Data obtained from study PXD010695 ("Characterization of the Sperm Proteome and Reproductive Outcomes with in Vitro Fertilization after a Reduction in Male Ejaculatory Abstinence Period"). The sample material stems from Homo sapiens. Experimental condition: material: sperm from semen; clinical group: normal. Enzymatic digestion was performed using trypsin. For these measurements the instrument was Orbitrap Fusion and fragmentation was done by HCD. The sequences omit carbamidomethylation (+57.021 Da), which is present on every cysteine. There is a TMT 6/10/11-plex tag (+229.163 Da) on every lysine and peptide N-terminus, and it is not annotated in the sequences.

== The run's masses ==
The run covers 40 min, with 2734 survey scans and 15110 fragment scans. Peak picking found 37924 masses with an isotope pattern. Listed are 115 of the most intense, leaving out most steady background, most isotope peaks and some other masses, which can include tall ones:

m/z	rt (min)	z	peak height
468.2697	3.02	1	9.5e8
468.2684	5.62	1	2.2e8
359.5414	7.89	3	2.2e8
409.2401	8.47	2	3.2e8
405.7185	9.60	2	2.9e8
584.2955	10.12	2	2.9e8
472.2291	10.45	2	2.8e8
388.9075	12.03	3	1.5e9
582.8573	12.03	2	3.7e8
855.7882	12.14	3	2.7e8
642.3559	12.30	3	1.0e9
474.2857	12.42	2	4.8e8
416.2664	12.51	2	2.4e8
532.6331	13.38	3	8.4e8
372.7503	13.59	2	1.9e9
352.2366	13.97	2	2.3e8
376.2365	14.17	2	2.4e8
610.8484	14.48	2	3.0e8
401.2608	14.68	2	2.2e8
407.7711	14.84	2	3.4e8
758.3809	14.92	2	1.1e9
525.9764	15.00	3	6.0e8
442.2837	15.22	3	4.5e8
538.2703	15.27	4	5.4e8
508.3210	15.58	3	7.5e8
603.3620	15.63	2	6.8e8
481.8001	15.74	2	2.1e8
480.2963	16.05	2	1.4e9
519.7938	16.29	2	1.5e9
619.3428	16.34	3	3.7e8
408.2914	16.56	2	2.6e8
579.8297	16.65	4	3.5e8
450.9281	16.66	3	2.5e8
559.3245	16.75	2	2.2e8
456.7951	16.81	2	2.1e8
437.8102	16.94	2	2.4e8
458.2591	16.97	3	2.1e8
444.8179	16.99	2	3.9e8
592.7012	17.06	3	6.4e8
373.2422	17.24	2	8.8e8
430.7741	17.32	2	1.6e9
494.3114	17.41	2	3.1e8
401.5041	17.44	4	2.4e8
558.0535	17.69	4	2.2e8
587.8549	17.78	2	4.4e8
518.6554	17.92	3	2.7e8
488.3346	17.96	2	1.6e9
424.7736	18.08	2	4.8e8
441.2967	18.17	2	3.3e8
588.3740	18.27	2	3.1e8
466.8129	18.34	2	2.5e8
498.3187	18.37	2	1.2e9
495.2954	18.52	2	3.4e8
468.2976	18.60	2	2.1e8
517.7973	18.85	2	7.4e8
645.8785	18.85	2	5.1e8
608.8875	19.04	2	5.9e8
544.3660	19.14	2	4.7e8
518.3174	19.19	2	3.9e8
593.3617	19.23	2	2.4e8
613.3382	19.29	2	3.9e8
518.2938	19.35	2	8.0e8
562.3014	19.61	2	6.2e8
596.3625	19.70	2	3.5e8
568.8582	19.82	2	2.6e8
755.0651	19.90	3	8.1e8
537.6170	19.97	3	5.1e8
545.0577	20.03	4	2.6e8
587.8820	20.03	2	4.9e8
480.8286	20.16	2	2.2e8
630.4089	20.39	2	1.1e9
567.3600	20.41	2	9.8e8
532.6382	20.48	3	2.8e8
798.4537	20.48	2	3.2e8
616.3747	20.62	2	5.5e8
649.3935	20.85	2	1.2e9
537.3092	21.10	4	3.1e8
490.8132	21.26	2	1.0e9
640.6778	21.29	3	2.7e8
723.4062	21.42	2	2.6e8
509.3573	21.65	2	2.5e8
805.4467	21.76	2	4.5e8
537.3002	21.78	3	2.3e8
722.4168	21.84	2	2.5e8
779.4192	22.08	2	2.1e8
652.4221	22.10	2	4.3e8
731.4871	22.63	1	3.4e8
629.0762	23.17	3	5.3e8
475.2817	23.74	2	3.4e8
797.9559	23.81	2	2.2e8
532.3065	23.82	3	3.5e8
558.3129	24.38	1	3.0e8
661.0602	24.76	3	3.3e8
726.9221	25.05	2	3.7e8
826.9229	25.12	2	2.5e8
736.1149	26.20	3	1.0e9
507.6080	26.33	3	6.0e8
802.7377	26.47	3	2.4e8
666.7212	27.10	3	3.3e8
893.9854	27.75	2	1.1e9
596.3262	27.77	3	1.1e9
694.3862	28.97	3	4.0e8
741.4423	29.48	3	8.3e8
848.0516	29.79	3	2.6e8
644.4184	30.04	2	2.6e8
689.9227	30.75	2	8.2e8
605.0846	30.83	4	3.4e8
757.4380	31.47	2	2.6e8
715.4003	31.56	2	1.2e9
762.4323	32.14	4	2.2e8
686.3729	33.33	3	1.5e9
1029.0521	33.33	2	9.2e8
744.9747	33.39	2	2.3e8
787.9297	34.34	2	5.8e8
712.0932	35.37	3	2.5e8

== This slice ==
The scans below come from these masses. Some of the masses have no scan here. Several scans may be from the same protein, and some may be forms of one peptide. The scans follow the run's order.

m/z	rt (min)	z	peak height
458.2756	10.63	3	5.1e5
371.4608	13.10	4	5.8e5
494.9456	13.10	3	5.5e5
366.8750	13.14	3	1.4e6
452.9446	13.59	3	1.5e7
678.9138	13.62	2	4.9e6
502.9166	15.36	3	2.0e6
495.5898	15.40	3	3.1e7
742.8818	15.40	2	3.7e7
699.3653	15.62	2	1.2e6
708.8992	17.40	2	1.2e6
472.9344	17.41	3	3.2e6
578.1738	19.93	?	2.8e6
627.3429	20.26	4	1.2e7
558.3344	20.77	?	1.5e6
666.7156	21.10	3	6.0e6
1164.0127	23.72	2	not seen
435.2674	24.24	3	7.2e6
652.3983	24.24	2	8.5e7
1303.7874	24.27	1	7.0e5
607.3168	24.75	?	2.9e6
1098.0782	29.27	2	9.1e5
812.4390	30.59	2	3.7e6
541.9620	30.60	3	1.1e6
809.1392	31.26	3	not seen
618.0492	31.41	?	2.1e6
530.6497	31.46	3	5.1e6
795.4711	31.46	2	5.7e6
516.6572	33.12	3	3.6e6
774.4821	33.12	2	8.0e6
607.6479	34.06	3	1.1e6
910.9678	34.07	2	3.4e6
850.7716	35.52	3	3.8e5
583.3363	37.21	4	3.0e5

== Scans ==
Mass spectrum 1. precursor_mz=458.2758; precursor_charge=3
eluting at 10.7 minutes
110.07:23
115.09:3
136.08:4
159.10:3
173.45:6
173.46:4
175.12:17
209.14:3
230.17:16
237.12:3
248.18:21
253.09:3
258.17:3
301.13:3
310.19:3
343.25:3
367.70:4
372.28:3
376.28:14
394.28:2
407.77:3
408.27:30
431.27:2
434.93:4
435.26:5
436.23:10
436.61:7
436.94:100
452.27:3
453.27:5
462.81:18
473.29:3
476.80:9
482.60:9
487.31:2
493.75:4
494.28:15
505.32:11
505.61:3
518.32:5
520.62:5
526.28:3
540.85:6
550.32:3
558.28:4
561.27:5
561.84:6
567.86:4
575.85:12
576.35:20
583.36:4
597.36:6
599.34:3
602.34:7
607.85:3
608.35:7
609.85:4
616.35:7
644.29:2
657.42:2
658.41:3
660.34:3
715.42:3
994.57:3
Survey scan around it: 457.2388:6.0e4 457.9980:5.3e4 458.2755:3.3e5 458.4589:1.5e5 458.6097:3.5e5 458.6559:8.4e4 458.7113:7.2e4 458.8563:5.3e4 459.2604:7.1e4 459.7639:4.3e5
Assigned peaks: 175.12 = y1 +R | 558.28 = y4 +HM[+15.9949]V | 343.25 = b1 +L | 408.27 = b3^2 +KD | 476.80 = b4^2 +H | 550.32 = b5^2 +M[+15.9949] | 494.28 = y4-CH4SO | 436.94 = prec-CH4SO^3 | 452.27 = prec-H2O^3 | 110.07 = imm(H) | 230.17 = whole tag
Match: LKDHM[+15.9949]VR
Chance of being right: 0.95

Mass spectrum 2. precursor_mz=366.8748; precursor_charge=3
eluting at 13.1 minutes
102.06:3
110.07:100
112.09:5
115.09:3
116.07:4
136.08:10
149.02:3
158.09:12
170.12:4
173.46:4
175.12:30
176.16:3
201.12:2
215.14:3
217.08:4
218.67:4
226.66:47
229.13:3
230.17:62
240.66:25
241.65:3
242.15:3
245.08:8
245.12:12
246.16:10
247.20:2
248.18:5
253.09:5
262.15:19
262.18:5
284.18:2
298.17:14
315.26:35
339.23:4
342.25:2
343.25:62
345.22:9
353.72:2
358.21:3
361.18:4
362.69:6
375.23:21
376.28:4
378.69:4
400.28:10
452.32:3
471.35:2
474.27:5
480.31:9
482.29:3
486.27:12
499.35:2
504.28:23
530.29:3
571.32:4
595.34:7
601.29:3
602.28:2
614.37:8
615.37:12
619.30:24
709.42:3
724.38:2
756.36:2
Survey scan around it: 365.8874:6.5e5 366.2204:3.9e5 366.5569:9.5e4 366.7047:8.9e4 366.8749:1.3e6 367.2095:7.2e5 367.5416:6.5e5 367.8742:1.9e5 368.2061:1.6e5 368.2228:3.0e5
Assigned peaks: 175.12 = y1 +R | 262.15 = y2 +S | 375.23 = y3 +L | 504.28 = y4 +E | 619.30 = y5 +D | 756.36 = y6 +H | 378.69 = y6^2 | 343.25 = b1 +I | 480.31 = b2 +H | 240.66 = b2^2 | 595.34 = b3 +D | 298.17 = b3^2 | 724.38 = b4 +E | 362.69 = b4^2 | 158.09 = y1-NH3 | 245.12 = y2-NH3 | 358.21 = y3-NH3 | 486.27 = y4-H2O | 601.29 = y5-H2O | 602.28 = y5-NH3 | 315.26 = a1 | 452.32 = a2 | 201.12 = internal LS | 217.08 = internal DE-CO | 245.08 = internal DE | 253.09 = internal HD | 102.06 = imm(E) | 110.07 = imm(H) | 112.09 = imm(R-NH3) | 230.17 = whole tag
Match: IHDELSR
Chance of being right: 0.99
Probably mixed in: IGVDHVAR, charge 3, m/z 365.89; its peaks: 246.16 = y2 | 345.22 = y3 | 400.28 = b2 | 482.29 = y4 | 499.35 = b3 | 614.37 = b4

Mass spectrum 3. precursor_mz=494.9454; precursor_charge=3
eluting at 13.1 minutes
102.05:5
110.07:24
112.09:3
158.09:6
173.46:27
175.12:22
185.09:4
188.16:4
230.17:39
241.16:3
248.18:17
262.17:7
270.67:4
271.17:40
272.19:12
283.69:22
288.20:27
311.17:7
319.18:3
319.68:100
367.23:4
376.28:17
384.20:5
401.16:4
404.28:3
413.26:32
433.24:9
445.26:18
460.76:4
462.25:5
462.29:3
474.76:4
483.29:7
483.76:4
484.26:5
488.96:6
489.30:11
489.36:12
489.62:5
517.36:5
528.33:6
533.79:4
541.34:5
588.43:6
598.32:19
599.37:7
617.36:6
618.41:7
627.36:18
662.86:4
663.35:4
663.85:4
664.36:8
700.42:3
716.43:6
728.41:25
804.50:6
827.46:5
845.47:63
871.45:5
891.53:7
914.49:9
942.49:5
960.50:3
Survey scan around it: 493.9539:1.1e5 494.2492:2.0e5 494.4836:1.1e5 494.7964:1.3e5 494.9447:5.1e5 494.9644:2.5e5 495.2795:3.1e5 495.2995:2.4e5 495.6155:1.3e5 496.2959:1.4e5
Assigned peaks: 175.12 = y1 +R | 288.20 = y2 +L | 617.36 = y5 +TVE | 716.43 = y6 +V | 845.47 = y7 +E | 960.50 = y8 +N[+0.9840] | 367.23 = b1 +H | 262.17 = b2^2 +R | 319.68 = b3^2 +N[+0.9840] | 384.20 = b4^2 +E | 484.26 = b6^2 +VT | 533.79 = b7^2 +V | 598.32 = b8^2 +E | 158.09 = y1-NH3 | 271.17 = y2-NH3 | 827.46 = y7-H2O | 942.49 = y8-H2O | 311.17 = b3-NH3^2 | 102.05 = imm(E) | 110.07 = imm(H) | 112.09 = imm(R-NH3) | 230.17 = whole tag
Match: HRN[+0.9840]EVTVELR
Chance of being right: 0.99

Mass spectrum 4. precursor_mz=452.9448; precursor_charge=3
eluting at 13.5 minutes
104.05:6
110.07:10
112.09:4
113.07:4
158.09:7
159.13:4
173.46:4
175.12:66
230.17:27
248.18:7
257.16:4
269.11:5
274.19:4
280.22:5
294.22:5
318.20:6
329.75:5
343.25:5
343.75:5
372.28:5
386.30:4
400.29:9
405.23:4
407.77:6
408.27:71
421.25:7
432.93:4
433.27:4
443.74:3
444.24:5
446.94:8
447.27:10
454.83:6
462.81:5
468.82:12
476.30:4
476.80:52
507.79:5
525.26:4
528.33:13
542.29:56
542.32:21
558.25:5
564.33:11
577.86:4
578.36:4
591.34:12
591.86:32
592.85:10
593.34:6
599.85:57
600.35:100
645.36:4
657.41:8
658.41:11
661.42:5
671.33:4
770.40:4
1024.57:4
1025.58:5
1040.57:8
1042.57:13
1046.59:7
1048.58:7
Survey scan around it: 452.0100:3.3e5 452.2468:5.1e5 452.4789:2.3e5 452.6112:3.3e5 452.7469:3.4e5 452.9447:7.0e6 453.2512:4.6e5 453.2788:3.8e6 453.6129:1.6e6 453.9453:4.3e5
Relative to scan 1, this peptide measures about 15.99 Da lighter. The peaks in common include scan 1's b1, b3^2, b4^2 and y1. Shifted by that mass, divided by the ion's charge: that scan's b5^2 to 542.32, y4 to 542.29.
Assigned peaks: 175.12 = y1 +R | 274.19 = y2 +V | 405.23 = y3 +M | 542.29 = y4 +H | 507.79 = y6^2 +KD | 343.25 = b1 +L | 408.27 = b3^2 +KD | 476.80 = b4^2 +H | 542.32 = b5^2 +M | 591.86 = b6^2 +V | 158.09 = y1-NH3 | 257.16 = y2-NH3 | 525.26 = y4-NH3 | 446.94 = prec-H2O^3 | 447.27 = prec-NH3^3 | 269.11 = internal HM | 104.05 = imm(M) | 110.07 = imm(H) | 112.09 = imm(R-NH3) | 230.17 = whole tag
Match: LKDHMVR
Chance of being right: 0.98

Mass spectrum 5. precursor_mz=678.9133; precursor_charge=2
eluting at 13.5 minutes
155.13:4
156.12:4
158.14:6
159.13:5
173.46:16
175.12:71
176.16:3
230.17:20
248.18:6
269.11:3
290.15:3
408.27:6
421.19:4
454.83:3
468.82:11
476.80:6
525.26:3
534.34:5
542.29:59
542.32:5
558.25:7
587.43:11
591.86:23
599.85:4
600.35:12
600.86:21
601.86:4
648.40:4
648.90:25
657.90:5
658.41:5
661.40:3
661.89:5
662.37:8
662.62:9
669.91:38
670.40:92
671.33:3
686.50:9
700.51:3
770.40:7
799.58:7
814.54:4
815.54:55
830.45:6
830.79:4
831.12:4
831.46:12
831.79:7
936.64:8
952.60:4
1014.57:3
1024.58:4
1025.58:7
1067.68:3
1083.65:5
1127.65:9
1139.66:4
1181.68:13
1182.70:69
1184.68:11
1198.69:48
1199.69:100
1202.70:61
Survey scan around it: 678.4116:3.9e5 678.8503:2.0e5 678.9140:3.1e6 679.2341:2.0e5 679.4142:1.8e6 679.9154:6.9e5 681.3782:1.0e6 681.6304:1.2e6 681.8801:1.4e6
Same neutral mass as scan 4, in a different charge state and at about the same time. Recurring here: that scan's b4^2, b5^2, b6^2, y1 and y4.
Assigned peaks: 175.12 = y1 +R | 542.29 = y4 +HMV | 1014.57 = y6 +KD | 700.51 = b2 +LK | 815.54 = b3 +D | 952.60 = b4 +H | 476.80 = b4^2 | 1083.65 = b5 +M | 542.32 = b5^2 | 1182.70 = b6 +V | 591.86 = b6^2 | 525.26 = y4-NH3 | 669.91 = prec-H2O^2 | 670.40 = prec-NH3^2 | 269.11 = internal HM | 230.17 = whole tag
Match: LKDHMVR
Chance of being right: 0.70
Other candidates: KVLHMDR, 0.15
More than one sequence is compatible with the scan.

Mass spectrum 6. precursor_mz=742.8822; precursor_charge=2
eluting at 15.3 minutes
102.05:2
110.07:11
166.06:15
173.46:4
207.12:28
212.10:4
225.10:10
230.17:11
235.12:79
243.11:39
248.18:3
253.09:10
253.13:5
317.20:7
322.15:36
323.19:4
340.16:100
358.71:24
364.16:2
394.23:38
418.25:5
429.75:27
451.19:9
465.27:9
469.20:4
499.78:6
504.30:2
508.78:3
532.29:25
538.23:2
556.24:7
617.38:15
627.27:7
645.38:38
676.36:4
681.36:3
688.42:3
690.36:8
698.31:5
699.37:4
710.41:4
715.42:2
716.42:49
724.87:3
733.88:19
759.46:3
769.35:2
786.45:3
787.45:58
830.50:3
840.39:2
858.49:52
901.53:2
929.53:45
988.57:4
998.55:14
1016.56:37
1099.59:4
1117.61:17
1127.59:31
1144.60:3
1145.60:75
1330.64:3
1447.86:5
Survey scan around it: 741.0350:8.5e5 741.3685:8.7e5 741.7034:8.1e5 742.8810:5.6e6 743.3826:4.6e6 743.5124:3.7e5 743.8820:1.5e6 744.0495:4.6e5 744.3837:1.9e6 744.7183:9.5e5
Assigned peaks: 243.11 = y2 +HS | 340.16 = y3 +P | 469.20 = y4 +E | 556.24 = y5 +S | 627.27 = y6 +A | 698.31 = y7 +A | 769.35 = y8 +A | 840.39 = y9 +A | 317.20 = b1 +S | 418.25 = b2 +T | 532.29 = b3 +N | 645.38 = b4 +I | 716.42 = b5 +A | 787.45 = b6 +A | 858.49 = b7 +A | 929.53 = b8 +A | 1016.56 = b9 +S | 1145.60 = b10 +E | 690.36 = b12^2 +PH | 225.10 = y2-H2O | 322.15 = y3-H2O | 451.19 = y4-H2O | 538.23 = y5-H2O | 998.55 = b9-H2O | 1127.59 = b10-H2O | 681.36 = b12-H2O^2 | 504.30 = a3 | 617.38 = a4 | 688.42 = a5 | 759.46 = a6 | 830.50 = a7 | 901.53 = a8 | 988.57 = a9 | 1117.61 = a10 | 733.88 = prec-H2O^2 | 207.12 = internal PH-CO | 235.12 = internal PH | 364.16 = internal EPH | 102.05 = imm(E) | 110.07 = imm(H) | 230.17 = whole tag
Match: STNIAAAASEPHS
Chance of being right: 0.99

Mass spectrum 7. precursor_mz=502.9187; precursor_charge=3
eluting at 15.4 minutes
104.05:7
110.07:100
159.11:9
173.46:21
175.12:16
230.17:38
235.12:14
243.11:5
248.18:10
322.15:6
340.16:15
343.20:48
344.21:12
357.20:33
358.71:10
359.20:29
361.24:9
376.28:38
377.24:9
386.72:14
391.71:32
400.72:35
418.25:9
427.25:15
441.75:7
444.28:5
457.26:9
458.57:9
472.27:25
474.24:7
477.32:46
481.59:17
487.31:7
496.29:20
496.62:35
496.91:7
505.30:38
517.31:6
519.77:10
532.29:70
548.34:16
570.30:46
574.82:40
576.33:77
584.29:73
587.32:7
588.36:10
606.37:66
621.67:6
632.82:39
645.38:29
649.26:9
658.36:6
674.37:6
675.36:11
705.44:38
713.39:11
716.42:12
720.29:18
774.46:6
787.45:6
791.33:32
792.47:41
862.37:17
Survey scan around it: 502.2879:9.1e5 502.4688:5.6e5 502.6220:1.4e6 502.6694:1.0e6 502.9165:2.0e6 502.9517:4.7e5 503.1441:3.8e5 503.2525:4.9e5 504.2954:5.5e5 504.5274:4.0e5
Against scan 6, the neutral mass is about 21.98 Da heavier. Shared peaks include that scan's b2, b3, b4, b5, b6, y2 and y3. Moved by the same mass: scan 6's y6 to 649.26, y7 to 720.29, y8 to 791.33, y9 to 862.37.
Assigned peaks: 243.11 = y2 +HS | 340.16 = y3 +P | 649.26 = y6 +ASE[+21.9819] | 720.29 = y7 +A | 791.33 = y8 +A | 862.37 = y9 +A | 418.25 = b2 +ST | 532.29 = b3 +N | 645.38 = b4 +I | 716.42 = b5 +A | 787.45 = b6 +A | 322.15 = y3-H2O | 496.91 = prec-H2O^3 | 110.07 = imm(H) | 230.17 = whole tag
Match: STNIAAAASEPHS, carrying a sodium ion in place of a proton (+21.982 Da) at an undetermined site
Chance of being right: 0.90

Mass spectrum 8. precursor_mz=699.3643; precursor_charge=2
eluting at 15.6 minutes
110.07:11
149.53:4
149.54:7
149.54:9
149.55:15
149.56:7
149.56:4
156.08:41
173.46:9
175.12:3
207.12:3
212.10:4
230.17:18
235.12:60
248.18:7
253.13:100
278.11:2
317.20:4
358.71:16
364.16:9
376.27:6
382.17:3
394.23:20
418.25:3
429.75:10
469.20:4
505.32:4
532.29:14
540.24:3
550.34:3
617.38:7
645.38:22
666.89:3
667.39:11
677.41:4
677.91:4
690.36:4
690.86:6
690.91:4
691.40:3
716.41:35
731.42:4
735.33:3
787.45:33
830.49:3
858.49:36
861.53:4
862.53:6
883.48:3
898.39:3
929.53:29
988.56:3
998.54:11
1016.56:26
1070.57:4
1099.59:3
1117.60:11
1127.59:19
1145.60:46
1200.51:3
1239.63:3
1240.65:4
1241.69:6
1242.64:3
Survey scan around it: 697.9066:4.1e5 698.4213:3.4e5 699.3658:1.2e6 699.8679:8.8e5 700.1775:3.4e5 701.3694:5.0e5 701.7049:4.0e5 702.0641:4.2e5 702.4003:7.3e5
Compared with scan 6, the neutral mass is about 87.04 Da lighter. Shared peaks include scan 6's b3, b4, b5, b6, b7, b8, b9 and b10. Shifted by that mass: scan 6's y2 to 156.08 (y1 here), y3 to 253.13 (y2 here), y4 to 382.17 (y3 here), y5 to 469.20 (y4 here), y6 to 540.24 (y5 here).
Assigned peaks: 156.08 = y1 +H | 253.13 = y2 +P | 382.17 = y3 +E | 469.20 = y4 +S | 540.24 = y5 +A | 317.20 = b1 +S | 418.25 = b2 +T | 532.29 = b3 +N | 645.38 = b4 +I | 716.41 = b5 +A | 787.45 = b6 +A | 858.49 = b7 +A | 929.53 = b8 +A | 1016.56 = b9 +S | 1145.60 = b10 +E | 235.12 = y2-H2O | 364.16 = y3-H2O | 998.54 = b9-H2O | 1127.59 = b10-H2O | 617.38 = a4 | 830.49 = a7 | 988.56 = a9 | 1117.60 = a10 | 690.36 = prec-H2O^2 | 690.86 = prec-NH3^2 | 110.07 = imm(H) | 230.17 = whole tag
Match: STNIAAAASEPH
Chance of being right: 0.99

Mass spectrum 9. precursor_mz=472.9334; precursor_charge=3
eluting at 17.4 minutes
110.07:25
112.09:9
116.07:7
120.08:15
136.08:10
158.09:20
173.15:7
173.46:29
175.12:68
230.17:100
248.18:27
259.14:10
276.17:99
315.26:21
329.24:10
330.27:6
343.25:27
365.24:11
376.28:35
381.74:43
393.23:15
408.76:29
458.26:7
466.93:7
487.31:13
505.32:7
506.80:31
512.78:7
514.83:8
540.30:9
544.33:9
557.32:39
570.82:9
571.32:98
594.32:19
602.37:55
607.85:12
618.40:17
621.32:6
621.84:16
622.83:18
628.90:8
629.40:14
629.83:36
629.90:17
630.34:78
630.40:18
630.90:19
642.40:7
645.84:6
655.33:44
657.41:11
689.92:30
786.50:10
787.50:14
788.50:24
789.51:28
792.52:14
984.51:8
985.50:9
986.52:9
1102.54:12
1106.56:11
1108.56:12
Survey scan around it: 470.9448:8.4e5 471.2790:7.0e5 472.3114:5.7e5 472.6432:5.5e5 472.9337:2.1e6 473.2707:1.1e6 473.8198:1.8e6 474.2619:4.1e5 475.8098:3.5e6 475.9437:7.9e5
Assigned peaks: 175.12 = y1 +R | 276.17 = y2 +T | 381.74 = y4^2 +KE | 512.78 = y6^2 +FD | 393.23 = b1 +Y | 540.30 = b2 +F | 655.33 = b3 +D | 506.80 = b4^2 +K | 571.32 = b5^2 +E | 158.09 = y1-NH3 | 259.14 = y2-NH3 | 365.24 = a1 | 466.93 = prec-H2O^3 | 112.09 = imm(R-NH3) | 120.08 = imm(F) | 136.08 = imm(Y) | 230.17 = whole tag
Match: YFDKETR
Chance of being right: 0.99

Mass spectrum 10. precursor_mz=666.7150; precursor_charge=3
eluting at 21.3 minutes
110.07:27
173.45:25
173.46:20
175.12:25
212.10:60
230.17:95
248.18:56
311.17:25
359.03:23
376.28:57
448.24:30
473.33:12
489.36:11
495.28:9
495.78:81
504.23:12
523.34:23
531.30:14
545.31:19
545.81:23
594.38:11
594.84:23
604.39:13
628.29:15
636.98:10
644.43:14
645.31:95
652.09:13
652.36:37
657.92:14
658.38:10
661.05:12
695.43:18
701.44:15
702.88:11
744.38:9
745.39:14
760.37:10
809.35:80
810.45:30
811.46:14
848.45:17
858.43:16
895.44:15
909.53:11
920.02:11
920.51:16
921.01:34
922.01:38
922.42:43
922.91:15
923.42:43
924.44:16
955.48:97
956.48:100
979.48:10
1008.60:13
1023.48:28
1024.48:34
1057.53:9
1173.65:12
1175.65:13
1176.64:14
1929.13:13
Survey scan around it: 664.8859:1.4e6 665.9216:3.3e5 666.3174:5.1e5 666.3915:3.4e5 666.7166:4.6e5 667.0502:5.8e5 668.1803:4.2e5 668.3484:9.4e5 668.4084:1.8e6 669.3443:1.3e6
Assigned peaks: 376.28 = y1 +K | 523.34 = y2 +F | 594.38 = y3 +A | 695.43 = y4 +T | 909.53 = y6 +VD | 1008.60 = y7 +V | 495.78 = b4^2 | 545.31 = b5^2 +V | 594.84 = b6^2 +V | 652.36 = b7^2 +D | 702.88 = b8^2 +T | 661.05 = prec-NH3^3 | 230.17 = whole tag | 545.81 = b5^2 M+1
Match: KQCDVVDTAFK
Chance of being right: 0.99

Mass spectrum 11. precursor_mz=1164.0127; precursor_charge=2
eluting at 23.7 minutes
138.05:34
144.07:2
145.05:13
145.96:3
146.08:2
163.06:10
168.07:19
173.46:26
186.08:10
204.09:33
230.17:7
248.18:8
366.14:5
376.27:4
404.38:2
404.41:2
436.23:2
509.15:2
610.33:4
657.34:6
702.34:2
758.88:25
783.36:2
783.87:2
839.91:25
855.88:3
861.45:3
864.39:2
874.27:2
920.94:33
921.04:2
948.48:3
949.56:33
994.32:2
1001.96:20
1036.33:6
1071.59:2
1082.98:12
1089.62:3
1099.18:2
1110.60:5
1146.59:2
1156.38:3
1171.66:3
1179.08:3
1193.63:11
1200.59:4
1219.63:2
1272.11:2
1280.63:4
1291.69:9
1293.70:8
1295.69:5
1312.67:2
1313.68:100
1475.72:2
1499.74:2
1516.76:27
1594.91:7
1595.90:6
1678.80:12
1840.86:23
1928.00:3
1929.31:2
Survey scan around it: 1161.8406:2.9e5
Assigned peaks: none
Match: no peptide assigned

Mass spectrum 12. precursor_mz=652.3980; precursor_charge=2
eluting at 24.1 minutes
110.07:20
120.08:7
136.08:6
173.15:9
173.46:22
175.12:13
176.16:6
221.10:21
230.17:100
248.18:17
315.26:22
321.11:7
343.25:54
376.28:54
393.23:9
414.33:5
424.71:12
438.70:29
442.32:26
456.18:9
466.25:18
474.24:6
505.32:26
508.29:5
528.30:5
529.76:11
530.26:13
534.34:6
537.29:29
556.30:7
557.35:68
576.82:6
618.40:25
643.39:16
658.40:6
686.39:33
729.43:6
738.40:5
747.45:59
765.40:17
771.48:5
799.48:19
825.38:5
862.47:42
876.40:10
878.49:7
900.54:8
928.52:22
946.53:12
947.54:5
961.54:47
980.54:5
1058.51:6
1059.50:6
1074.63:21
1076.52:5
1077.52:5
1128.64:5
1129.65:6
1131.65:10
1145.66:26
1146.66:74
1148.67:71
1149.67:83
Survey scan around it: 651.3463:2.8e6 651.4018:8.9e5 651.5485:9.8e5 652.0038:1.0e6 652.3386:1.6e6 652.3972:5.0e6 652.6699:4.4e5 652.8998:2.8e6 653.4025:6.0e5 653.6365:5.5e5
Assigned peaks: 376.28 = y1 +K | 505.32 = y2 +E | 618.40 = y3 +I | 747.45 = y4 +E | 862.47 = y5 +D | 961.54 = y6 +V | 343.25 = b1 +L | 442.32 = b2 +V | 557.35 = b3 +D | 686.39 = b4 +E | 799.48 = b5 +I | 928.52 = b6 +E | 729.43 = y4-H2O | 315.26 = a1 | 414.33 = a2 | 658.40 = a4 | 771.48 = a5 | 643.39 = prec-H2O^2 | 230.17 = whole tag
Match: LVDEIEK
Chance of being right: 0.99

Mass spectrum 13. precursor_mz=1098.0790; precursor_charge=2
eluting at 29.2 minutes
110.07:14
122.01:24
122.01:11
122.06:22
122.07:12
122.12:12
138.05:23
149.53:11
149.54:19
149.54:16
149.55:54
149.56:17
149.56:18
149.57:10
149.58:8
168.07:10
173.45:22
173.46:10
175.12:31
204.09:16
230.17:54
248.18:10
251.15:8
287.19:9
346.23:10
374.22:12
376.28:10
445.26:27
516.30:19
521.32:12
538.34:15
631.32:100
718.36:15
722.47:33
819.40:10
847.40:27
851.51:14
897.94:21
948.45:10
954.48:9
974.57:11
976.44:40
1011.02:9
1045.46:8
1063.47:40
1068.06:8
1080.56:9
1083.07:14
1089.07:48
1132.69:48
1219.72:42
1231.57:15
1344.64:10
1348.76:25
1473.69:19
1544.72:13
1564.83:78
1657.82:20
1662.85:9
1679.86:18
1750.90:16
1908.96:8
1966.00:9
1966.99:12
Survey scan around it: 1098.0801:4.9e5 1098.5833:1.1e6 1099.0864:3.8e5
Assigned peaks: 175.12 = y1 +R | 538.34 = y4 +HLL | 722.47 = y6 +AI | 851.51 = y7 +E | 1132.69 = y10 +PAI | 1219.72 = y11 +S | 1348.76 = y12 +E | 1564.83 = y14 +SE | 1679.86 = y15 +D | 1750.90 = y16 +A | 1908.96 = y18 +SA | 287.19 = b1 +G | 374.22 = b2 +S | 445.26 = b3 +A | 516.30 = b4 +A | 631.32 = b5 +D | 718.36 = b6 +S | 847.40 = b7 +E | 976.44 = b8 +E | 1063.47 = b9 +S | 1231.57 = b11 +PA | 1344.64 = b12 +I | 1473.69 = b13 +E | 1544.72 = b14 +A | 1657.82 = b15 +I | 897.94 = b16^2 +H | 954.48 = b17^2 +L | 1011.02 = b18^2 +L | 521.32 = y4-NH3 | 1662.85 = y15-NH3 | 1045.46 = b9-H2O | 346.23 = a2 | 819.40 = a7 | 948.45 = a8 | 1089.07 = prec-H2O^2 | 251.15 = internal IH | 110.07 = imm(H) | 230.17 = whole tag
Match: GSAADSEESPAIEAIHLLR
Chance of being right: 0.99

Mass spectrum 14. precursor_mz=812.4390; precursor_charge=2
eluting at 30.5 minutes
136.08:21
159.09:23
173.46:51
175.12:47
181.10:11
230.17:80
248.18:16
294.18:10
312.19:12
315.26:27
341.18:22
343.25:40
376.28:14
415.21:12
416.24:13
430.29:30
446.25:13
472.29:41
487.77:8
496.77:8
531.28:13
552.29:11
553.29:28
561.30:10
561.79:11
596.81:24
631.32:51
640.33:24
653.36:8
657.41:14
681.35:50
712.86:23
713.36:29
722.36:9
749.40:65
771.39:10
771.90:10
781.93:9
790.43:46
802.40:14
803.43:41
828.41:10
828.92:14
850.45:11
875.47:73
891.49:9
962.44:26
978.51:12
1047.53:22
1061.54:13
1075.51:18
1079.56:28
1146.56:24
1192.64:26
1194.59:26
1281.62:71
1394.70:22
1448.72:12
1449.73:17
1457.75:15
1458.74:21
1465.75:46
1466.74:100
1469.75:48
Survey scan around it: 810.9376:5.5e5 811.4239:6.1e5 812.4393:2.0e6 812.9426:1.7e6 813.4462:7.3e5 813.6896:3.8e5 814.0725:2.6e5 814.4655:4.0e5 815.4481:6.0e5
Assigned peaks: 175.12 = y1 +R | 875.47 = y7 | 1047.53 = y9 +GD | 1194.59 = y10 +F | 1281.62 = y11 +S | 343.25 = b1 +L | 430.29 = b2 +S | 749.40 = b5 +FGD | 850.45 = b6 +T | 978.51 = b7 +Q | 1079.56 = b8 +T | 1192.64 = b9 +I | 415.21 = y3-NH3 | 1061.54 = b8-H2O | 315.26 = a1 | 803.43 = prec-H2O^2 | 159.09 = imm(W) | 230.17 = whole tag
Match: LSFGDTQTIWAR
Chance of being right: 0.99

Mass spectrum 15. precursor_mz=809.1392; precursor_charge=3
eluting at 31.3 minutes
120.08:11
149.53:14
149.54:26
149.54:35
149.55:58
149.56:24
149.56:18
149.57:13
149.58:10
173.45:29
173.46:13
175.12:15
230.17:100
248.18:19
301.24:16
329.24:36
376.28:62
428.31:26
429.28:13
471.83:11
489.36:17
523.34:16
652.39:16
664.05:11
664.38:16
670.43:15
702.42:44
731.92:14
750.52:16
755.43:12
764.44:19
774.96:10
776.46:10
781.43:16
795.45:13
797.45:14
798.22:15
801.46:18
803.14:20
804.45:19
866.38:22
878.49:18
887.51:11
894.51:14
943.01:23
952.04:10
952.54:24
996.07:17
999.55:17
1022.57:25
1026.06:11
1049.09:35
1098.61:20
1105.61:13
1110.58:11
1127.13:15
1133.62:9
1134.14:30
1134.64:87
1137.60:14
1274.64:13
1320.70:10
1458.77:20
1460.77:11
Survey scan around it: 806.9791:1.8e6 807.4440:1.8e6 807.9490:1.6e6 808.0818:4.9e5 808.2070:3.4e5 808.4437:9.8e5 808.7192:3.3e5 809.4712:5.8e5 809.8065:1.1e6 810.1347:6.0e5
Assigned peaks: 376.28 = y1 +K | 523.34 = y2 +F | 652.39 = y3 +E | 781.43 = y4 +E | 894.51 = y5 +L | 1022.57 = y6 +Q | 1137.60 = y7 +D | 878.49 = y10^2 +FNK | 943.01 = y11^2 +E | 999.55 = y12^2 +I | 1049.09 = y13^2 +V | 329.24 = b1 +V | 428.31 = b2 +V | 670.43 = b4 +IE | 702.42 = b8^2 | 887.51 = b11^2 +QLE | 952.04 = b12^2 +E | 301.24 = a1 | 803.14 = prec-H2O^3 | 120.08 = imm(F) | 230.17 = whole tag
Match: VVIEFNKDQLEEFK
Chance of being right: 0.99

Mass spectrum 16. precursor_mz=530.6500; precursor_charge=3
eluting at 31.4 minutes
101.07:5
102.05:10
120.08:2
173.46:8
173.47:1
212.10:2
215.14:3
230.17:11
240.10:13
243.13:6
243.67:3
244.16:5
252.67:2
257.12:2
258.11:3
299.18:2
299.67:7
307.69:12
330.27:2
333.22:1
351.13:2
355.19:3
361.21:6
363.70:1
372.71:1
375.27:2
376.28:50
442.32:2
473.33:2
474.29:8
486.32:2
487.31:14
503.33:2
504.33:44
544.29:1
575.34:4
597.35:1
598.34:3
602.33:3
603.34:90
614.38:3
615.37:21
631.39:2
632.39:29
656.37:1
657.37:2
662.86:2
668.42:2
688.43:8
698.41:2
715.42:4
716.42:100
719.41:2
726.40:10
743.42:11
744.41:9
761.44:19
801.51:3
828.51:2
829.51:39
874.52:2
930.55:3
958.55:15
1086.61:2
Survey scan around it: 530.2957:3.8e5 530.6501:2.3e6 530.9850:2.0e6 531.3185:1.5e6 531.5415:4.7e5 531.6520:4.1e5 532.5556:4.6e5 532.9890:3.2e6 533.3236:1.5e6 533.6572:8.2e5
Assigned peaks: 376.28 = y1 +K | 504.33 = y2 +Q | 252.67 = y2^2 | 632.39 = y3 +Q | 761.44 = y4 +E | 874.52 = y5 +L | 615.37 = y8^2 +LEI | 361.21 = b1 +M | 474.29 = b2 +L | 603.34 = b3 +E | 716.42 = b4 +I | 829.51 = b5 +L | 958.55 = b6 +E | 1086.61 = b7 +Q | 486.32 = y2-H2O | 487.31 = y2-NH3 | 244.16 = y2-NH3^2 | 614.38 = y3-H2O | 743.42 = y4-H2O | 744.41 = y4-NH3 | 372.71 = y4-NH3^2 | 698.41 = b4-H2O | 333.22 = a1 | 575.34 = a3 | 688.43 = a4 | 801.51 = a5 | 930.55 = a6 | 215.14 = internal LE-CO | 240.10 = internal EQ-H2O | 243.13 = internal LE | 257.12 = internal QQ | 258.11 = internal EQ | 101.07 = imm(Q) | 102.05 = imm(E) | 230.17 = whole tag
Match: MLEILEQQK
Chance of being right: 0.99

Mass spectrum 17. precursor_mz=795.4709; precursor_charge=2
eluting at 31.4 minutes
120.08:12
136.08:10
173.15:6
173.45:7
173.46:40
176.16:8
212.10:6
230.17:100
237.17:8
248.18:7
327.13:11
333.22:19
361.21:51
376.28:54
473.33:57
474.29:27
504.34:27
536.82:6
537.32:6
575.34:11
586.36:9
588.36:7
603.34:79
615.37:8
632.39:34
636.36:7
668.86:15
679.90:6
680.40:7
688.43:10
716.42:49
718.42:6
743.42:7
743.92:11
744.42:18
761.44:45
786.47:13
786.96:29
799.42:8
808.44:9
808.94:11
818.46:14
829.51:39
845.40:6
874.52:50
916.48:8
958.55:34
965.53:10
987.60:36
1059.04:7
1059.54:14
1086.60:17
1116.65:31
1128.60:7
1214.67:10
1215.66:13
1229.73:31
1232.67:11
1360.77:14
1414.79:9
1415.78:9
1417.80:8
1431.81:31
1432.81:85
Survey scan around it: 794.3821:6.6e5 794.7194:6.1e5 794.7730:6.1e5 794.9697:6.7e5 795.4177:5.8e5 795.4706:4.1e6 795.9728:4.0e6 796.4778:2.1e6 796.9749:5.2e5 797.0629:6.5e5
The same neutral mass as scan 16, in a different charge state and at about the same time. Recurring here: scan 16's b6, b7, y1, y2, y3, y4, y5 and y8^2.
Assigned peaks: 376.28 = y1 +K | 504.34 = y2 +Q | 632.39 = y3 +Q | 761.44 = y4 +E | 874.52 = y5 +L | 987.60 = y6 +I | 1116.65 = y7 +E | 1229.73 = y8 +L | 615.37 = y8^2 | 361.21 = b1 +M | 474.29 = b2 +L | 603.34 = b3 +E | 716.42 = b4 +I | 829.51 = b5 +L | 958.55 = b6 +E | 1086.60 = b7 +Q | 1214.67 = b8 +Q | 743.42 = y4-H2O | 333.22 = a1 | 575.34 = a3 | 688.43 = a4 | 786.47 = prec-H2O^2 | 786.96 = prec-NH3^2 | 230.17 = whole tag | 1215.66 = b8 M+1
Match: MLEILEQQK
Chance of being right: 0.99

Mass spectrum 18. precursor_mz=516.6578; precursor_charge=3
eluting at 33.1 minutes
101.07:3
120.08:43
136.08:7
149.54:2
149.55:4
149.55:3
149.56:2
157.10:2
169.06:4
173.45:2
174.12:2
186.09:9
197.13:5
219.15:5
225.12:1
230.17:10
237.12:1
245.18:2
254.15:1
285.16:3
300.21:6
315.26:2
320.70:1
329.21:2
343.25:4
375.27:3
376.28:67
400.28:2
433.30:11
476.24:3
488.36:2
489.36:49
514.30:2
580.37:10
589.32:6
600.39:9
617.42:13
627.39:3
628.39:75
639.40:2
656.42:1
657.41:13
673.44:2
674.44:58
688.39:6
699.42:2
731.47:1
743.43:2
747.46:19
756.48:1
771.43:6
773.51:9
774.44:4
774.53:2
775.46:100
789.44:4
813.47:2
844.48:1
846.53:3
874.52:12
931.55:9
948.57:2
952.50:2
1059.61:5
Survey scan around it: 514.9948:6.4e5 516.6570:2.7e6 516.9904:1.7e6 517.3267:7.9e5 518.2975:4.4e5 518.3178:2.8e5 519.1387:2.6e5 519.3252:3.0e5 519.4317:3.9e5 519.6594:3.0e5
Assigned peaks: 376.28 = y1 +K | 489.36 = y2 +L | 245.18 = y2^2 | 617.42 = y3 +Q | 674.44 = y4 +G | 773.51 = y5 +V | 343.25 = b1 +I | 400.28 = b2 +G | 628.39 = b4 +DL | 775.46 = b5 +F | 874.52 = b6 +V | 931.55 = b7 +G | 1059.61 = b8 +Q | 600.39 = y3-NH3 | 657.41 = y4-NH3 | 329.21 = y4-NH3^2 | 756.48 = y5-NH3 | 315.26 = a1 | 747.46 = a5 | 846.53 = a6 | 157.10 = internal VG | 186.09 = internal GQ | 285.16 = internal VGQ | 101.07 = imm(Q) | 120.08 = imm(F) | 230.17 = whole tag
Match: IGDLFVGQLK
Chance of being right: 0.99

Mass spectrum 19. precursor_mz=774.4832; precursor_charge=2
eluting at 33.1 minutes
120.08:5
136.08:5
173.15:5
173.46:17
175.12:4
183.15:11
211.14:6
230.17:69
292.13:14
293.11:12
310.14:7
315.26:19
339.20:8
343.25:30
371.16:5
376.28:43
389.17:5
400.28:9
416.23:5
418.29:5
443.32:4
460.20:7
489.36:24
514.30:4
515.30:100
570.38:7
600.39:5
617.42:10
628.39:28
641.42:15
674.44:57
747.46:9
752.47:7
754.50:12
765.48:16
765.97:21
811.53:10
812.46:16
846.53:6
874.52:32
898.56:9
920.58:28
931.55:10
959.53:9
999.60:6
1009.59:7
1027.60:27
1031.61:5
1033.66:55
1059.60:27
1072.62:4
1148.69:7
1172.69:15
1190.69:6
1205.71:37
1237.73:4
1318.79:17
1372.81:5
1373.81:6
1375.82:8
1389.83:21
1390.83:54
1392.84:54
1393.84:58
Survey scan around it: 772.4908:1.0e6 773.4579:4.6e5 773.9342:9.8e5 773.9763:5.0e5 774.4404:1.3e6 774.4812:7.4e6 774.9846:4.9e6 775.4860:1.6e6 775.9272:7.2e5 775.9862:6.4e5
Same neutral mass as scan 18, in a different charge state and at about the same time. The peaks in common include scan 18's b4, b6, b7, b8, y1, y2, y3 and y4.
Assigned peaks: 376.28 = y1 +K | 489.36 = y2 +L | 617.42 = y3 +Q | 674.44 = y4 +G | 920.58 = y6 +FV | 1033.66 = y7 +L | 1148.69 = y8 +D | 1205.71 = y9 +G | 343.25 = b1 +I | 400.28 = b2 +G | 515.30 = b3 +D | 628.39 = b4 +L | 874.52 = b6 +FV | 931.55 = b7 +G | 1059.60 = b8 +Q | 1172.69 = b9 +L | 600.39 = y3-NH3 | 315.26 = a1 | 846.53 = a6 | 1031.61 = a8 | 765.48 = prec-H2O^2 | 765.97 = prec-NH3^2 | 120.08 = imm(F) | 230.17 = whole tag
Match: IGDLFVGQLK
Chance of being right: 0.99

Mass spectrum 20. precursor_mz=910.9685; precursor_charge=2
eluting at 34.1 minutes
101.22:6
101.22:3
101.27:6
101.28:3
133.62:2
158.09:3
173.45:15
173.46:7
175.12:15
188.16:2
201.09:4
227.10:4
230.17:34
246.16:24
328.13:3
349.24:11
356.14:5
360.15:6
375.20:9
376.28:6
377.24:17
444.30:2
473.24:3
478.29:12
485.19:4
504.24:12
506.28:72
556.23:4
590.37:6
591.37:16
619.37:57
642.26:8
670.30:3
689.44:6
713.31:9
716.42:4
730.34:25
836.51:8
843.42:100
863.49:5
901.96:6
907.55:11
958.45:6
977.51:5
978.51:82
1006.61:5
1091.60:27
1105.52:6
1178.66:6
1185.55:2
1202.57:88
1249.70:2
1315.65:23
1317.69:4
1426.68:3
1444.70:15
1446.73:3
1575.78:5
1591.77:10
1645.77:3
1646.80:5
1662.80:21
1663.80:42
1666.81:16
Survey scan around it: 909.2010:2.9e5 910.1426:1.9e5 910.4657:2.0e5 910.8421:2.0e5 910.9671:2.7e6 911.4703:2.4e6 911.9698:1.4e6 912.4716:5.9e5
Assigned peaks: 175.12 = y1 +R | 246.16 = y2 +A | 375.20 = y3 +E | 504.24 = y4 +E | 730.34 = y6 +PE | 843.42 = y7 +I | 958.45 = y8 +D | 1105.52 = y9 +F | 1202.57 = y10 +P | 1315.65 = y11 +L | 1444.70 = y12 +E | 377.24 = b1 +F | 506.28 = b2 +E | 619.37 = b3 +L | 716.42 = b4 +P | 863.49 = b5 +F | 978.51 = b6 +D | 1091.60 = b7 +I | 1317.69 = b9 +PE | 1446.73 = b10 +E | 1575.78 = b11 +E | 158.09 = y1-NH3 | 713.31 = y6-NH3 | 1185.55 = y10-NH3 | 1426.68 = y12-H2O | 349.24 = a1 | 478.29 = a2 | 591.37 = a3 | 901.96 = prec-H2O^2 | 201.09 = internal EA | 227.10 = internal PE | 356.14 = internal PEE | 360.15 = internal PFD | 473.24 = internal LPFD | 485.19 = internal PEEE | 556.23 = internal PEEEA | 230.17 = whole tag
Match: FELPFDIPEEEAR
Chance of being right: 0.99

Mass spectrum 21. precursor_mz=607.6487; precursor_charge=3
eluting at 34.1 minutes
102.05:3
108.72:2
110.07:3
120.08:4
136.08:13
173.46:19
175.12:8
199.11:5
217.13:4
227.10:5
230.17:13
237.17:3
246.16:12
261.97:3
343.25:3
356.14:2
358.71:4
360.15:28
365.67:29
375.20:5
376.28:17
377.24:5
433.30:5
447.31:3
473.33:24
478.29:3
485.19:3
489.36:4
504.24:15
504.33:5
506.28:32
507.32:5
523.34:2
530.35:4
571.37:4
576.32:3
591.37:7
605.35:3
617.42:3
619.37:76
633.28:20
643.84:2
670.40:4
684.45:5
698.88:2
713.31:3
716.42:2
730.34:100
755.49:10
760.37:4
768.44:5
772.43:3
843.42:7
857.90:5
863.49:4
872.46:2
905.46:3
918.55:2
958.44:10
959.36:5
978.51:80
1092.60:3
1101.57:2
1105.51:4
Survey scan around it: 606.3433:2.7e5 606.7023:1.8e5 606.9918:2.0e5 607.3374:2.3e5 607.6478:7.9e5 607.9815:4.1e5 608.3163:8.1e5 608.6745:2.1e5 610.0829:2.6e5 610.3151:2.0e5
Same neutral mass as scan 20, at another charge and at about the same time. The peaks in common include that scan's y1, y2, y3, y4, y6, y7, y8 and y9.
Assigned peaks: 175.12 = y1 +R | 246.16 = y2 +A | 375.20 = y3 +E | 504.24 = y4 +E | 633.28 = y5 +E | 730.34 = y6 +P | 365.67 = y6^2 | 843.42 = y7 +I | 958.44 = y8 +D | 1105.51 = y9 +F | 377.24 = b1 +F | 506.28 = b2 +E | 619.37 = b3 +L | 716.42 = b4 +P | 863.49 = b5 +F | 978.51 = b6 +D | 713.31 = y6-NH3 | 478.29 = a2 | 591.37 = a3 | 199.11 = internal PE-CO | 227.10 = internal PE | 356.14 = internal PEE | 360.15 = internal PFD | 485.19 = internal PEEE | 102.05 = imm(E) | 120.08 = imm(F) | 230.17 = whole tag
Match: FELPFDIPEEEAR
Chance of being right: 0.99

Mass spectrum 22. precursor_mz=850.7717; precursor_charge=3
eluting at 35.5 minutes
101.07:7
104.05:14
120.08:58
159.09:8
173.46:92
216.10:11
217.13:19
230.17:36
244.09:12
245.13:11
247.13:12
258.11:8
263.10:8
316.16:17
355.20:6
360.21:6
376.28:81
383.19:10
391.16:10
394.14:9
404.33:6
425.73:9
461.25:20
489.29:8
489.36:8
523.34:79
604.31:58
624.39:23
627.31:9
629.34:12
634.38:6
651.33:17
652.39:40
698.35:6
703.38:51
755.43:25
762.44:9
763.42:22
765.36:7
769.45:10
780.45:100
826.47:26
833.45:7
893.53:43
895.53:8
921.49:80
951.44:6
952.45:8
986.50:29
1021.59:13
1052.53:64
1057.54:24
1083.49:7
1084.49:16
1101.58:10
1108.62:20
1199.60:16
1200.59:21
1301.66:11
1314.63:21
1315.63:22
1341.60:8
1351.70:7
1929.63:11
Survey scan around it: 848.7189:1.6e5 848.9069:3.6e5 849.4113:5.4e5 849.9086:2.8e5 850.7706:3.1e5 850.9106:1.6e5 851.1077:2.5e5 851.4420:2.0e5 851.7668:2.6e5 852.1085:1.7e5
Assigned peaks: 376.28 = y1 +K | 523.34 = y2 +F | 652.39 = y3 +E | 780.45 = y4 +Q | 893.53 = y5 +I | 1021.59 = y6 +Q | 1108.62 = y7 +S | 1351.70 = y9 +DQ | 489.29 = b3 +ATS | 604.31 = b4 +N[+0.9840] | 703.38 = b5 +V | 921.49 = b7 +FA | 1052.53 = b8 +M | 1199.60 = b9 +F | 1314.63 = b10 +D | 634.38 = y3-H2O | 762.44 = y4-H2O | 763.42 = y4-NH3 | 216.10 = internal QS | 244.09 = internal DQ | 258.11 = internal QE | 263.10 = internal FD | 391.16 = internal FDQ | 394.14 = internal MFD | 101.07 = imm(Q) | 104.05 = imm(M) | 120.08 = imm(F) | 230.17 = whole tag | 1315.63 = b10 M+1
Match: ATSN[+0.9840]VFAMFDQSQIQEFK
Chance of being right: 0.99

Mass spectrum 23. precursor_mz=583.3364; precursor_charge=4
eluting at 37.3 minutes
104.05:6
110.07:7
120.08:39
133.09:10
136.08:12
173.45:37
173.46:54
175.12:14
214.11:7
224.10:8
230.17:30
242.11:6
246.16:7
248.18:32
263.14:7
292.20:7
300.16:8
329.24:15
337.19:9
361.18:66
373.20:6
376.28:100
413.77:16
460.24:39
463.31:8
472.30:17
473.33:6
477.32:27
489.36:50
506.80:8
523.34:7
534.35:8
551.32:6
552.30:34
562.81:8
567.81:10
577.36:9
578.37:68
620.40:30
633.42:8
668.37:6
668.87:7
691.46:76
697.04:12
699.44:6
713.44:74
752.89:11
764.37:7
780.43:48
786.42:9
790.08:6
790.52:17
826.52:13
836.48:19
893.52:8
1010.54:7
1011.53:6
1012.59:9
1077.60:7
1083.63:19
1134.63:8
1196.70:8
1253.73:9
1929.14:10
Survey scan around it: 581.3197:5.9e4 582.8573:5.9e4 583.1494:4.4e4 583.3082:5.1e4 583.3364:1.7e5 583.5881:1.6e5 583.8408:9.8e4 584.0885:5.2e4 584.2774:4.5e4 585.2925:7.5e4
Assigned peaks: 376.28 = y1 +K | 489.36 = y2 +L | 620.40 = y3 +M | 780.43 = y4 +C | 893.52 = y5 +I | 1077.60 = y7 +PS | 1134.63 = y8 +G | 567.81 = y8^2 | 472.30 = b2 +EL | 713.44 = b4 +LQ | 826.52 = b5 +L | 1012.59 = b7 +AD | 1083.63 = b8 +A | 1253.73 = b10 +LG | 224.10 = internal GPS-H2O | 242.11 = internal GPS | 300.16 = internal LAD | 104.05 = imm(M) | 230.17 = whole tag
Match: ELLQLADALGPSICMLK
Chance of being right: 0.99

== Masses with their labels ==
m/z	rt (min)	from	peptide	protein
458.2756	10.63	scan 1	LKDHM[+15.9949]VR	UNC13B (or a close relative)
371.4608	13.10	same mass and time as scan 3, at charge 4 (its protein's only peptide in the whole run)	HRN[+0.9840]EVTVELR	KPNA3 (rests on one peptide)
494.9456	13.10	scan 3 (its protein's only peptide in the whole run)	HRN[+0.9840]EVTVELR	KPNA3 (rests on one peptide)
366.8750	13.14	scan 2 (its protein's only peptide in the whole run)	IHDELSR	FAM89B (rests on one peptide)
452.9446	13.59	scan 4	LKDHMVR	UNC13B (or a close relative)
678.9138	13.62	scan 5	LKDHMVR (uncertain)	UNC13B (or a close relative), if the peptide is right
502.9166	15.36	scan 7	STNIAAAASEPHS with a sodium ion in place of a proton (+21.982 Da); the site is not settled	HDDC2
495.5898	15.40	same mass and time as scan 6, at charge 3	STNIAAAASEPHS	HDDC2
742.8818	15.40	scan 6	STNIAAAASEPHS	HDDC2
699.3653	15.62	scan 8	STNIAAAASEPH	HDDC2
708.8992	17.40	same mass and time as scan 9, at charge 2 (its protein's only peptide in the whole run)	YFDKETR	CFAP74 (rests on one peptide)
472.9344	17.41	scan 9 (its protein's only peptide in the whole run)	YFDKETR	CFAP74 (rests on one peptide)
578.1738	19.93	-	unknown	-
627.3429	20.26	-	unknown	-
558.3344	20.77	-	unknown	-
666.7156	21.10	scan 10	KQCDVVDTAFK	TEKT1
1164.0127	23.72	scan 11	unknown	-
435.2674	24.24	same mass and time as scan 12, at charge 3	LVDEIEK	TEKT1 (or a close relative)
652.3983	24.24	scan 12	LVDEIEK	TEKT1 (or a close relative)
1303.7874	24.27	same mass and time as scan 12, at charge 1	LVDEIEK	TEKT1 (or a close relative)
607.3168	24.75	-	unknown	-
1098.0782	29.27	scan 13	GSAADSEESPAIEAIHLLR	ALAD
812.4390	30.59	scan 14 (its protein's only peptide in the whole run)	LSFGDTQTIWAR	DIP2C (or a close relative) (rests on one peptide)
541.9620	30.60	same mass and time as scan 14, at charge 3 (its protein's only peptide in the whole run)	LSFGDTQTIWAR	DIP2C (or a close relative) (rests on one peptide)
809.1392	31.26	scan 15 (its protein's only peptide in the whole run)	VVIEFNKDQLEEFK	MYL6B (rests on one peptide)
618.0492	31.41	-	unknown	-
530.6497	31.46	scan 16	MLEILEQQK	UMPS
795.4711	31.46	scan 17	MLEILEQQK	UMPS
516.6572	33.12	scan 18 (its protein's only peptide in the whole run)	IGDLFVGQLK	USP2 (rests on one peptide)
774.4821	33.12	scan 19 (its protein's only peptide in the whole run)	IGDLFVGQLK	USP2 (rests on one peptide)
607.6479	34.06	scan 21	FELPFDIPEEEAR	UNC13B
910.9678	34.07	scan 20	FELPFDIPEEEAR	UNC13B
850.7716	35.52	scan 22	ATSN[+0.9840]VFAMFDQSQIQEFK	MYL12A (or a close relative)
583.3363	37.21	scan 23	ELLQLADALGPSICMLK	UMPS

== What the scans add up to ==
- Scans 1, 4, 20 and 21: 2 peptides of Protein unc-13 homolog B (UNC13B, O14795). These scans cover residues 127-139 and 1335-1341 of its 1591 residues. 1 of the peptides could also come from a close relative. Scan 5 may belong here too.
- Scans 6, 7 and 8: 2 peptides of 5'-deoxynucleotidase HDDC2 (HDDC2, Q7Z4H3). These scans cover residues 192-204 of its 204 residues.
- Scans 10 and 12: 2 peptides of Tektin-1 (TEKT1, Q969V4). These scans cover residues 44-50 and 255-265 of its 418 residues. 1 of the peptides could also come from a close relative.
- Scans 16, 17 and 23: 2 peptides of Uridine 5'-monophosphate synthase (UMPS, P11172). These scans cover residues 179-187 and 265-281 of its 480 residues.